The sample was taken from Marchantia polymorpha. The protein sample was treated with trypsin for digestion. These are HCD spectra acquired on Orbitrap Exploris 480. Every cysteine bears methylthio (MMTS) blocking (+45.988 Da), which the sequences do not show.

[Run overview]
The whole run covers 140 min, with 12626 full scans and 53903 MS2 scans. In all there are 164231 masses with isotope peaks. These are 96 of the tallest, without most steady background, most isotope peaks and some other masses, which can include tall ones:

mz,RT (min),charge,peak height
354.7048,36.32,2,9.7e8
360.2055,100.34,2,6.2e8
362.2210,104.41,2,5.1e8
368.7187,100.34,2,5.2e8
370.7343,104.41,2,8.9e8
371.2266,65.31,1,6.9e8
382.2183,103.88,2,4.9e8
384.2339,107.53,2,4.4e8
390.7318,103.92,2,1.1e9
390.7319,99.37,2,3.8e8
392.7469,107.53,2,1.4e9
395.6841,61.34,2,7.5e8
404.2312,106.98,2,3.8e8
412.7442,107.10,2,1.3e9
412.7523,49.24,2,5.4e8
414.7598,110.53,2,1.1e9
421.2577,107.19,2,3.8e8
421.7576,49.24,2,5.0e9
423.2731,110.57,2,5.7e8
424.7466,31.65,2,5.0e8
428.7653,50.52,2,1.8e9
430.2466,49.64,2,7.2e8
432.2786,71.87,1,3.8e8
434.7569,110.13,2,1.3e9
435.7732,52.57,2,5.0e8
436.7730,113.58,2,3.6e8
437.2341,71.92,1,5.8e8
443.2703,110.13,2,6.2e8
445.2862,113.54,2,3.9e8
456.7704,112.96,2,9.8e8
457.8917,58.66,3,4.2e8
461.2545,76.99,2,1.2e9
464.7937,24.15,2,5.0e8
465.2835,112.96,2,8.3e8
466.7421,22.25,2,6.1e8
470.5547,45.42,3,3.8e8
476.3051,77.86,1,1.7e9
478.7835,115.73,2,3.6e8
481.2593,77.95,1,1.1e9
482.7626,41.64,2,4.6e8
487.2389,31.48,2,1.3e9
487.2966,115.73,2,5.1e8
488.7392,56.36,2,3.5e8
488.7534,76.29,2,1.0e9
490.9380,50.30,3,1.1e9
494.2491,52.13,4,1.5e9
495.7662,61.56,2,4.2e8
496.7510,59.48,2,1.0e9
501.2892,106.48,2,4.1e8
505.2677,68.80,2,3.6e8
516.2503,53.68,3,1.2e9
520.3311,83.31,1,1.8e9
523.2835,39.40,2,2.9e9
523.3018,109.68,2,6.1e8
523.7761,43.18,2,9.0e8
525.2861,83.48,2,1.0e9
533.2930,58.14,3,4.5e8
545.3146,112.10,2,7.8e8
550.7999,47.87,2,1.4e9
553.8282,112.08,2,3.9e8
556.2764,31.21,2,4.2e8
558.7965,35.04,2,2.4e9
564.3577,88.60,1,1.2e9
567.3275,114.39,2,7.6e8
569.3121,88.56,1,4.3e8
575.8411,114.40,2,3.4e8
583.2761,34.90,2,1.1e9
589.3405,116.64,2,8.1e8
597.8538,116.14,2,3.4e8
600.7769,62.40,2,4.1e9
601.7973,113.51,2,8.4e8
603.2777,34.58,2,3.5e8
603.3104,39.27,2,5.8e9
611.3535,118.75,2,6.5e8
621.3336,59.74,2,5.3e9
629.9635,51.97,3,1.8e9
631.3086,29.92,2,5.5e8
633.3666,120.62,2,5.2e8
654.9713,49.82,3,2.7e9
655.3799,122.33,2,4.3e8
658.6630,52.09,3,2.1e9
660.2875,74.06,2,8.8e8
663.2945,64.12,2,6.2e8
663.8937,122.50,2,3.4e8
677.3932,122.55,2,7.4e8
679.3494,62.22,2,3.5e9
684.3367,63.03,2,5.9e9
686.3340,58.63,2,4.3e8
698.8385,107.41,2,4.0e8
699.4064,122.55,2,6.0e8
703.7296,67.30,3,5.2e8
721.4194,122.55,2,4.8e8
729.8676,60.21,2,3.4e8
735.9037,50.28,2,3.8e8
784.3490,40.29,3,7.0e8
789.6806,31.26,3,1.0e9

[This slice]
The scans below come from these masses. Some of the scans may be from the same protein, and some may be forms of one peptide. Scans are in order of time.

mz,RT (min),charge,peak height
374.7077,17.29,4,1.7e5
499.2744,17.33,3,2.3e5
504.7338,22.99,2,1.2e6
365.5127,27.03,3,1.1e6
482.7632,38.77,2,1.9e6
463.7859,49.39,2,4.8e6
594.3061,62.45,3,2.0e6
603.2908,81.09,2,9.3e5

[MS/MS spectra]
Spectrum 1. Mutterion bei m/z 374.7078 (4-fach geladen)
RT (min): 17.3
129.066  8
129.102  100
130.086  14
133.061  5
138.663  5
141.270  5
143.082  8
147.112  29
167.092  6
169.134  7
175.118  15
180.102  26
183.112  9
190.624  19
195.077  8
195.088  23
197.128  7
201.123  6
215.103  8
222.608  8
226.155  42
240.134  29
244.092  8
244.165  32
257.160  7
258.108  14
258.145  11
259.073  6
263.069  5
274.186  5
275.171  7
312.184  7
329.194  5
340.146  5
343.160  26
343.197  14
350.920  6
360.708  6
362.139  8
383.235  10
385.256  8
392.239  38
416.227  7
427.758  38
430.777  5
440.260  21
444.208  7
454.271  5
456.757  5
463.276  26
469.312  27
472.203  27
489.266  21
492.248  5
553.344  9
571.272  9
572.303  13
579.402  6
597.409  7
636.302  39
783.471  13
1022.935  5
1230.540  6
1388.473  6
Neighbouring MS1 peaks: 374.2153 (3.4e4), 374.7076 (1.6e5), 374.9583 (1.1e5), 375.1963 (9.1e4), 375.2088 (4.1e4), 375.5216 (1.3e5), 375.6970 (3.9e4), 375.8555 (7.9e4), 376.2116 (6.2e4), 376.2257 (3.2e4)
Proposed peptide: VDQEVAAGEKPKPK
How sure: confident
Annotation:
129.066  8 = ?
129.102  100 = y(1)-H2O
130.086  14 = y(1)-NH3
133.061  5 = ?
138.663  5 = ?
141.270  5 = ?
143.082  8 = ?
147.112  29 = y(1)
167.092  6 = ?
169.134  7 = ?
175.118  15 = ?
180.102  26 = ?
183.112  9 = ?
190.624  19 = ?
195.077  8 = ?
195.088  23 = ?
197.128  7 = ?
201.123  6 = ?
215.103  8 = b(2)
222.608  8 = ?
226.155  42 = y(2)-H2O
240.134  29 = ?
244.092  8 = ?
244.165  32 = y(2)
257.160  7 = ?
258.108  14 = int. AGE
258.145  11 = ?
259.073  6 = ?
263.069  5 = ?
274.186  5 = ?
275.171  7 = ?
312.184  7 = ?
329.194  5 = ?
340.146  5 = ?
343.160  26 = b(3)
343.197  14 = ?
350.920  6 = ?
360.708  6 = ?
362.139  8 = ?
383.235  10 = y(7)-H2O²⁺
385.256  8 = ?
392.239  38 = y(7)²⁺
416.227  7 = ?
427.758  38 = y(8)²⁺
430.777  5 = ?
440.260  21 = ?
444.208  7 = a(4)
454.271  5 = y(9)-H2O²⁺
456.757  5 = ?
463.276  26 = y(9)²⁺
469.312  27 = y(4)
472.203  27 = b(4)
489.266  21 = ?
492.248  5 = ?
553.344  9 = ?
571.272  9 = b(5)
572.303  13 = ?
579.402  6 = ?
597.409  7 = y(5)
636.302  39 = ?
783.471  13 = y(7)
1022.935  5 = ?
1230.540  6 = ?
1388.473  6 = ?

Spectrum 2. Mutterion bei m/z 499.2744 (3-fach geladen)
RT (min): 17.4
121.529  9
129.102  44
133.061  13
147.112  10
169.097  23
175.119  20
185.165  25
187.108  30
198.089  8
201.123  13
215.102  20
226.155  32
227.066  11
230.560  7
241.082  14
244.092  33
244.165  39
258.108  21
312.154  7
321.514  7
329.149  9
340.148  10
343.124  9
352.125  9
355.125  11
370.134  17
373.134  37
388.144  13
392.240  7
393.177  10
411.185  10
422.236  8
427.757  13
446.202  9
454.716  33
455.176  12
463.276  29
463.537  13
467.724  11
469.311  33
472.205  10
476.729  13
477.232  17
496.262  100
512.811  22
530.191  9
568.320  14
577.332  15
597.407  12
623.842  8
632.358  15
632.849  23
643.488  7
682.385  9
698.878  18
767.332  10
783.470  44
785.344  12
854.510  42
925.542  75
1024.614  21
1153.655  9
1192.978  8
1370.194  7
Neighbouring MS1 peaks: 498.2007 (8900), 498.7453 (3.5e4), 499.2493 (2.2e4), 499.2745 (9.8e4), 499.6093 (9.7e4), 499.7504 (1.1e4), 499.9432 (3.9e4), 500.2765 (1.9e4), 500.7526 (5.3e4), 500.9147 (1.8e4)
Same neutral mass as scan 1, in a different charge state and at about the same time. Recurring here: that scan's y(1), y(2), y(4), y(5), y(7), y(7)²⁺, y(8)²⁺ and y(9)²⁺.
Proposed peptide: VDQEVAAGEKPKPK
How sure: confident
Annotation:
121.529  9 = ?
129.102  44 = y(1)-H2O
133.061  13 = ?
147.112  10 = y(1)
169.097  23 = ?
175.119  20 = ?
185.165  25 = ?
187.108  30 = a(2)
198.089  8 = ?
201.123  13 = ?
215.102  20 = b(2)
226.155  32 = y(2)-H2O
227.066  11 = ?
230.560  7 = ?
241.082  14 = ?
244.092  33 = int. DQ
244.165  39 = y(2)
258.108  21 = int. QE
312.154  7 = ?
321.514  7 = ?
329.149  9 = ?
340.148  10 = ?
343.124  9 = ?
352.125  9 = ?
355.125  11 = int. DQE-H2O
370.134  17 = ?
373.134  37 = int. DQE
388.144  13 = ?
392.240  7 = y(7)²⁺
393.177  10 = ?
411.185  10 = ?
422.236  8 = ?
427.757  13 = y(8)²⁺
446.202  9 = ?
454.716  33 = ?
455.176  12 = b(4)-NH3
463.276  29 = y(9)²⁺
463.537  13 = ?
467.724  11 = ?
469.311  33 = y(4)
472.205  10 = b(4)
476.729  13 = ?
477.232  17 = ?
496.262  100 = ?
512.811  22 = y(10)²⁺
530.191  9 = ?
568.320  14 = y(11)-H2O²⁺
577.332  15 = y(11)²⁺
597.407  12 = y(5)
623.842  8 = ?
632.358  15 = y(12)-H2O²⁺
632.849  23 = y(12)-NH3²⁺
643.488  7 = ?
682.385  9 = ?
698.878  18 = y(13)²⁺
767.332  10 = ?
783.470  44 = y(7)
785.344  12 = ?
854.510  42 = y(8)
925.542  75 = y(9)
1024.614  21 = y(10)
1153.655  9 = y(11)
1192.978  8 = ?
1370.194  7 = ?

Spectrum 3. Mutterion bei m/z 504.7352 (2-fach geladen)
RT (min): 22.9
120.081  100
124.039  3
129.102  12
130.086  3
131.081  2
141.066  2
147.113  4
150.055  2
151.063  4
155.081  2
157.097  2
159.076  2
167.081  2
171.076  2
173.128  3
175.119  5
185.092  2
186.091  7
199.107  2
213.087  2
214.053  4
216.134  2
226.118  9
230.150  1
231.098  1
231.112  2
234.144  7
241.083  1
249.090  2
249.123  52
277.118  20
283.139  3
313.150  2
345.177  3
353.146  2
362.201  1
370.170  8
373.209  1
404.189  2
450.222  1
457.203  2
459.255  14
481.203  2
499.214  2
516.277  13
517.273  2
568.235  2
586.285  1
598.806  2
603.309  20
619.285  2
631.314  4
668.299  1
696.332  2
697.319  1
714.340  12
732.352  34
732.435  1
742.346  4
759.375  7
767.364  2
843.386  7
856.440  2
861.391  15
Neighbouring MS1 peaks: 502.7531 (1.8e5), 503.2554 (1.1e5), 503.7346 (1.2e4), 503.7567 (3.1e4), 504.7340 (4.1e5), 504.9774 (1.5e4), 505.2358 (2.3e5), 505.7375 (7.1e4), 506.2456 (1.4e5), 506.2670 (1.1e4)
Proposed peptide: FEESGPQSK
How sure: confident
Annotation:
120.081  100 = imm F
124.039  3 = ?
129.102  12 = y(1)-H2O
130.086  3 = y(1)-NH3
131.081  2 = ?
141.066  2 = ?
147.113  4 = y(1)
150.055  2 = ?
151.063  4 = ?
155.081  2 = int. GP
157.097  2 = ?
159.076  2 = ?
167.081  2 = ?
171.076  2 = ?
173.128  3 = ?
175.119  5 = ?
185.092  2 = ?
186.091  7 = ?
199.107  2 = ?
213.087  2 = ?
214.053  4 = ?
216.134  2 = y(2)-H2O
226.118  9 = int. PQ
230.150  1 = ?
231.098  1 = ?
231.112  2 = ?
234.144  7 = y(2)
241.083  1 = ?
249.090  2 = ?
249.123  52 = a(2)
277.118  20 = b(2)
283.139  3 = int. GPQ
313.150  2 = int. PQS
345.177  3 = y(3)-NH3
353.146  2 = ?
362.201  1 = y(3)
370.170  8 = int. SGPQ
373.209  1 = ?
404.189  2 = ?
450.222  1 = ?
457.203  2 = ?
459.255  14 = y(4)
481.203  2 = ?
499.214  2 = ?
516.277  13 = y(5)
517.273  2 = ?
568.235  2 = ?
586.285  1 = y(6)-NH3
598.806  2 = ?
603.309  20 = y(6)
619.285  2 = ?
631.314  4 = ?
668.299  1 = ?
696.332  2 = ?
697.319  1 = ?
714.340  12 = y(7)-H2O
732.352  34 = y(7)
732.435  1 = ?
742.346  4 = ?
759.375  7 = ?
767.364  2 = ?
843.386  7 = y(8)-H2O
856.440  2 = ?
861.391  15 = y(8)

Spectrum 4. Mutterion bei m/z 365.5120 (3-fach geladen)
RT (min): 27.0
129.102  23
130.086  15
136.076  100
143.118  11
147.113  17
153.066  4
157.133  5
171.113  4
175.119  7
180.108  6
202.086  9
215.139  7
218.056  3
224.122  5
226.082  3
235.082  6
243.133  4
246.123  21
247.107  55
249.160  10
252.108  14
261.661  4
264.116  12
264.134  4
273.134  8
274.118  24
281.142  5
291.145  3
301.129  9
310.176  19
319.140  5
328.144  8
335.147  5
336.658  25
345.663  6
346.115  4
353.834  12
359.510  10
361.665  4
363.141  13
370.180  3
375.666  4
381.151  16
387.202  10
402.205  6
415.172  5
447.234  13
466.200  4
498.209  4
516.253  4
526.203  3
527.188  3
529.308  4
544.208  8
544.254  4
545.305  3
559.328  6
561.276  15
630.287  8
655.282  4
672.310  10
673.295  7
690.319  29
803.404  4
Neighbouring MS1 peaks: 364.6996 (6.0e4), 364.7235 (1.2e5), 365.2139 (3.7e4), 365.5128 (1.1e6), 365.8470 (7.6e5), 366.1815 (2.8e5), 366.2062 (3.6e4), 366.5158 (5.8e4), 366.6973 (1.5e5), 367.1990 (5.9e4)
Proposed peptide: QYIENHYK
How sure: confident
Annotation:
129.102  23 = y(1)-H2O
130.086  15 = y(1)-NH3
136.076  100 = imm Y
143.118  11 = ?
147.113  17 = y(1)
153.066  4 = ?
157.133  5 = ?
171.113  4 = ?
175.119  7 = ?
180.108  6 = ?
202.086  9 = ?
215.139  7 = int. IE-CO
218.056  3 = ?
224.122  5 = y(3)²⁺
226.082  3 = ?
235.082  6 = ?
243.133  4 = int. IE
246.123  21 = ?
247.107  55 = ?
249.160  10 = ?
252.108  14 = int. NH
261.661  4 = ?
264.116  12 = ?
264.134  4 = a(2)
273.134  8 = int. HY-CO
274.118  24 = b(2)-H2O
281.142  5 = y(4)²⁺
291.145  3 = ?
301.129  9 = int. HY
310.176  19 = y(2)
319.140  5 = ?
328.144  8 = ?
335.147  5 = ?
336.658  25 = y(5)-H2O²⁺
345.663  6 = y(5)²⁺
346.115  4 = ?
353.834  12 = ?
359.510  10 = parent-H2O³⁺
361.665  4 = ?
363.141  13 = int. ENH-H2O
370.180  3 = ?
375.666  4 = ?
381.151  16 = int. ENH
387.202  10 = b(3)-H2O
402.205  6 = y(6)²⁺
415.172  5 = int. NHY
447.234  13 = y(3)
466.200  4 = b(7)-NH3²⁺
498.209  4 = ?
516.253  4 = ?
526.203  3 = ?
527.188  3 = ?
529.308  4 = ?
544.208  8 = ?
544.254  4 = y(4)-NH3
545.305  3 = ?
559.328  6 = ?
561.276  15 = y(4)
630.287  8 = b(5)-H2O
655.282  4 = ?
672.310  10 = y(5)-H2O
673.295  7 = y(5)-NH3
690.319  29 = y(5)
803.404  4 = y(6)

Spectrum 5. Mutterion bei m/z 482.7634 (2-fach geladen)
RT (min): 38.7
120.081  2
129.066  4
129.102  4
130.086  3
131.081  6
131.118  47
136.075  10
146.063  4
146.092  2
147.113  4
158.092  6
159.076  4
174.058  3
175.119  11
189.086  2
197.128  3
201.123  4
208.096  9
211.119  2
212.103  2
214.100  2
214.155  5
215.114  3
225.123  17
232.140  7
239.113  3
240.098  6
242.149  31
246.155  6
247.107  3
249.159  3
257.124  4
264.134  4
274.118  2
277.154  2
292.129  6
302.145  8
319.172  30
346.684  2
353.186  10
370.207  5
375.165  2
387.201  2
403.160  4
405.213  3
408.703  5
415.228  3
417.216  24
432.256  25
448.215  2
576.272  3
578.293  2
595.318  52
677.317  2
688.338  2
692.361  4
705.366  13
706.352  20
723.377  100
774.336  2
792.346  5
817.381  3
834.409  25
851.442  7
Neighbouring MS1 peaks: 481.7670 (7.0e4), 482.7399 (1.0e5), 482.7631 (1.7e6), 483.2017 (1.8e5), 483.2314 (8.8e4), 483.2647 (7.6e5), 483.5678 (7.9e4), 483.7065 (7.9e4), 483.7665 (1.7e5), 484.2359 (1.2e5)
Proposed peptide: LQQYISGR
How sure: confident
Annotation:
120.081  2 = ?
129.066  4 = ?
129.102  4 = ?
130.086  3 = ?
131.081  6 = ?
131.118  47 = ?
136.075  10 = imm Y
146.063  4 = ?
146.092  2 = ?
147.113  4 = ?
158.092  6 = y(1)-NH3
159.076  4 = ?
174.058  3 = ?
175.119  11 = y(1)
189.086  2 = ?
197.128  3 = ?
201.123  4 = int. IS
208.096  9 = ?
211.119  2 = ?
212.103  2 = ?
214.100  2 = ?
214.155  5 = a(2)
215.114  3 = y(2)-NH3
225.123  17 = b(2)-NH3
232.140  7 = y(2)
239.113  3 = ?
240.098  6 = ?
242.149  31 = b(2)
246.155  6 = ?
247.107  3 = ?
249.159  3 = int. YI-CO
257.124  4 = int. QQ
264.134  4 = int. QY-CO
274.118  2 = ?
277.154  2 = int. YI
292.129  6 = int. QY
302.145  8 = y(3)-NH3
319.172  30 = y(3)
346.684  2 = ?
353.186  10 = ?
370.207  5 = b(3)
375.165  2 = ?
387.201  2 = ?
403.160  4 = ?
405.213  3 = int. QYI
408.703  5 = ?
415.228  3 = y(4)-NH3
417.216  24 = y(7)-H2O²⁺
432.256  25 = y(4)
448.215  2 = ?
576.272  3 = ?
578.293  2 = y(5)-NH3
595.318  52 = y(5)
677.317  2 = ?
688.338  2 = ?
692.361  4 = ?
705.366  13 = y(6)-H2O
706.352  20 = y(6)-NH3
723.377  100 = y(6)
774.336  2 = ?
792.346  5 = ?
817.381  3 = ?
834.409  25 = y(7)-NH3
851.442  7 = y(7)

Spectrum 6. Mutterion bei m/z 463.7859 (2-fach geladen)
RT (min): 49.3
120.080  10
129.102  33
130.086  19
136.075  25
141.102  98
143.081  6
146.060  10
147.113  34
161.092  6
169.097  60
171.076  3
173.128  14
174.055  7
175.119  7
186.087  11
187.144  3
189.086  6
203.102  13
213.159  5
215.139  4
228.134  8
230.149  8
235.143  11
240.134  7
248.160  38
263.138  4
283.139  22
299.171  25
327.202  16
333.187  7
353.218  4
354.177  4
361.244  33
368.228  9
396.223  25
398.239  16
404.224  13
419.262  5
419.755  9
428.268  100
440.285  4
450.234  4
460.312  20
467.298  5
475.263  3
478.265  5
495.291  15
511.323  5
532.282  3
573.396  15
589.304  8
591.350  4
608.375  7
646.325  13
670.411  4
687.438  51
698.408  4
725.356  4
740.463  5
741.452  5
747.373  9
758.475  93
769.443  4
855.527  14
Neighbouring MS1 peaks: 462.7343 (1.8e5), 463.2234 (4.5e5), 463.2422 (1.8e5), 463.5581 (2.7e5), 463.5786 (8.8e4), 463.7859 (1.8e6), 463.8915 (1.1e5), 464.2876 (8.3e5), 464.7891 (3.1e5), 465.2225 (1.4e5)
Proposed peptide: APANLVLTK
How sure: confident
Annotation:
120.080  10 = ?
129.102  33 = y(1)-H2O
130.086  19 = y(1)-NH3
136.075  25 = ?
141.102  98 = a(2)
143.081  6 = ?
146.060  10 = ?
147.113  34 = y(1)
161.092  6 = ?
169.097  60 = b(2)
171.076  3 = ?
173.128  14 = ?
174.055  7 = ?
175.119  7 = ?
186.087  11 = int. AN
187.144  3 = int. LT-CO
189.086  6 = ?
203.102  13 = ?
213.159  5 = int. LV
215.139  4 = int. LT
228.134  8 = int. NL
230.149  8 = y(2)-H2O
235.143  11 = ?
240.134  7 = b(3)
248.160  38 = y(2)
263.138  4 = ?
283.139  22 = int. PAN
299.171  25 = int. ANL
327.202  16 = int. NLV
333.187  7 = ?
353.218  4 = ?
354.177  4 = b(4)
361.244  33 = y(3)
368.228  9 = ?
396.223  25 = int. PANL
398.239  16 = int. ANLV
404.224  13 = ?
419.262  5 = y(8)-H2O²⁺
419.755  9 = y(8)-NH3²⁺
428.268  100 = y(8)²⁺
440.285  4 = int. NLVL
450.234  4 = b(5)-NH3
460.312  20 = y(4)
467.298  5 = ?
475.263  3 = ?
478.265  5 = ?
495.291  15 = int. PANLV
511.323  5 = ?
532.282  3 = ?
573.396  15 = y(5)
589.304  8 = ?
591.350  4 = ?
608.375  7 = int. PANLVL
646.325  13 = ?
670.411  4 = y(6)-NH3
687.438  51 = y(6)
698.408  4 = ?
725.356  4 = ?
740.463  5 = y(7)-H2O
741.452  5 = y(7)-NH3
747.373  9 = ?
758.475  93 = y(7)
769.443  4 = ?
855.527  14 = y(8)

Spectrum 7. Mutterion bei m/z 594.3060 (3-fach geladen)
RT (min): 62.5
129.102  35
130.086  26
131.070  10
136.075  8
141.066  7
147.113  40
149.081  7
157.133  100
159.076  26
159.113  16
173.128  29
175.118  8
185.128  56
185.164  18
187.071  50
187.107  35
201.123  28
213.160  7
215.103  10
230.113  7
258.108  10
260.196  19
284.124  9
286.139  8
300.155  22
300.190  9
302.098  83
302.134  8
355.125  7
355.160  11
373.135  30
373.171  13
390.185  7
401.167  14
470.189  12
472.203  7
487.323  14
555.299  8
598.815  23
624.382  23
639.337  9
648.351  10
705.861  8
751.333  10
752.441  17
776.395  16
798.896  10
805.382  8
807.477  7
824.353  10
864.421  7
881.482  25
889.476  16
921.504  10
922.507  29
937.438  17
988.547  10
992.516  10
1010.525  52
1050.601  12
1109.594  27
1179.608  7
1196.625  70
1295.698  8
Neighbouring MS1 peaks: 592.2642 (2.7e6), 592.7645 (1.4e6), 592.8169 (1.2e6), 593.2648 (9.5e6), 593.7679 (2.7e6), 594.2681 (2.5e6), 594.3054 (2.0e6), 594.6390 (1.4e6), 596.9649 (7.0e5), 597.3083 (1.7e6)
Proposed peptide: LADADVSVEEQHNLLK
How sure: confident
Annotation:
129.102  35 = y(1)-H2O
130.086  26 = y(1)-NH3
131.070  10 = ?
136.075  8 = ?
141.066  7 = ?
147.113  40 = y(1)
149.081  7 = ?
157.133  100 = a(2)
159.076  26 = int. AD-CO
159.113  16 = int. VS-CO
173.128  29 = ?
175.118  8 = ?
185.128  56 = b(2)
185.164  18 = ?
187.071  50 = int. AD
187.107  35 = int. VS
201.123  28 = ?
213.160  7 = ?
215.103  10 = int. DV
230.113  7 = int. EQ-CO
258.108  10 = int. EQ
260.196  19 = y(2)
284.124  9 = int. DVS-H2O
286.139  8 = int. ADV
300.155  22 = b(3)
300.190  9 = ?
302.098  83 = int. DAD
302.134  8 = int. DVS
355.125  7 = ?
355.160  11 = ?
373.135  30 = int. ADAD
373.171  13 = int. ADVS
390.185  7 = ?
401.167  14 = int. DADV
470.189  12 = ?
472.203  7 = ?
487.323  14 = y(4)
555.299  8 = y(9)²⁺
598.815  23 = y(10)²⁺
624.382  23 = y(5)
639.337  9 = ?
648.351  10 = y(11)²⁺
705.861  8 = y(12)²⁺
751.333  10 = ?
752.441  17 = y(6)
776.395  16 = ?
798.896  10 = y(14)²⁺
805.382  8 = ?
807.477  7 = ?
824.353  10 = ?
864.421  7 = ?
881.482  25 = y(7)
889.476  16 = ?
921.504  10 = ?
922.507  29 = ?
937.438  17 = ?
988.547  10 = ?
992.516  10 = y(8)-H2O
1010.525  52 = y(8)
1050.601  12 = ?
1109.594  27 = y(9)
1179.608  7 = y(10)-NH3
1196.625  70 = y(10)
1295.698  8 = y(11)

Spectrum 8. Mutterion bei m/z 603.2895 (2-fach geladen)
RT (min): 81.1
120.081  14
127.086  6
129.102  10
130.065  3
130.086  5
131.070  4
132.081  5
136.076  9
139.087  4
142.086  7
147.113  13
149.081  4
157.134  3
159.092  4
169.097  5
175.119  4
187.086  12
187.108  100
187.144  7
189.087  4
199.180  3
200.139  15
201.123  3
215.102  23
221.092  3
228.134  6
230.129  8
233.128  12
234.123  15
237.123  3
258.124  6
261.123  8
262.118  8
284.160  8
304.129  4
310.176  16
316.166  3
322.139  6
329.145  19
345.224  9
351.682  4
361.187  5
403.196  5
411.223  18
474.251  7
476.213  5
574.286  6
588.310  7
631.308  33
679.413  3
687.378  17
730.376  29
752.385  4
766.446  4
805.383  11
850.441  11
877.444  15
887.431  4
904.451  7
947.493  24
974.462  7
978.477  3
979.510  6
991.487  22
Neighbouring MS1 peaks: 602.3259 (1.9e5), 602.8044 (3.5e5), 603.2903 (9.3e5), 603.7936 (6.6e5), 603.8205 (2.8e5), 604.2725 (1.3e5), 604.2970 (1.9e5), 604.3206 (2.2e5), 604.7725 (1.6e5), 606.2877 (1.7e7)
Proposed peptide: DVNFVGYTYK
How sure: probable
Annotation:
120.081  14 = imm F
127.086  6 = ?
129.102  10 = y(1)-H2O
130.065  3 = ?
130.086  5 = y(1)-NH3
131.070  4 = ?
132.081  5 = ?
136.076  9 = imm Y
139.087  4 = ?
142.086  7 = ?
147.113  13 = y(1)
149.081  4 = ?
157.134  3 = ?
159.092  4 = ?
169.097  5 = ?
175.119  4 = ?
187.086  12 = ?
187.108  100 = a(2)
187.144  7 = ?
189.087  4 = ?
199.180  3 = ?
200.139  15 = ?
201.123  3 = ?
215.102  23 = b(2)
221.092  3 = int. GY
228.134  6 = ?
230.129  8 = ?
233.128  12 = ?
234.123  15 = int. NF-CO
237.123  3 = ?
258.124  6 = ?
261.123  8 = ?
262.118  8 = int. NF
284.160  8 = ?
304.129  4 = int. GYT-H2O
310.176  16 = y(2)
316.166  3 = ?
322.139  6 = int. GYT
329.145  19 = b(3)
345.224  9 = ?
351.682  4 = ?
361.187  5 = int. VNF
403.196  5 = ?
411.223  18 = y(3)
474.251  7 = ?
476.213  5 = b(4)
574.286  6 = y(4)
588.310  7 = ?
631.308  33 = y(5)
679.413  3 = ?
687.378  17 = ?
730.376  29 = y(6)
752.385  4 = ?
766.446  4 = ?
805.383  11 = ?
850.441  11 = ?
877.444  15 = y(7)
887.431  4 = ?
904.451  7 = ?
947.493  24 = ?
974.462  7 = y(8)-NH3
978.477  3 = ?
979.510  6 = ?
991.487  22 = y(8)

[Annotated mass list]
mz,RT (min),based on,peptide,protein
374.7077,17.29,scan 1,VDQEVAAGEKPKPK,Major facilitator superfamily (MFS) profile domain-containing protein (A0A176VTH7)
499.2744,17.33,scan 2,VDQEVAAGEKPKPK,Major facilitator superfamily (MFS) profile domain-containing protein (A0A176VTH7)
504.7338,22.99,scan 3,FEESGPQSK,non-specific serine/threonine protein kinase (A0AAF6AQ00)
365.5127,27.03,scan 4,QYIENHYK,non-specific serine/threonine protein kinase (A0AAF6AQ00)
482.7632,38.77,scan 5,LQQYISGR,Enoyl-CoA hydratase (A0A176VW16)
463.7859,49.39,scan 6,APANLVLTK,Dolichyl-diphosphooligosaccharide--protein glycosyltransferase subunit 1 (A0A176W6K3)
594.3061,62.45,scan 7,LADADVSVEEQHNLLK,a variant or close relative of non-specific serine/threonine protein kinase (A0AAF6AQ00)
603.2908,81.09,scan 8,DVNFVGYTYK,non-specific serine/threonine protein kinase (A0AAF6AQ00)

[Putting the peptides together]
- Scans 3, 4, 7 and 8: 4 peptides of non-specific serine/threonine protein kinase (Mp_1g14130, A0AAF6AQ00) or of its close relatives.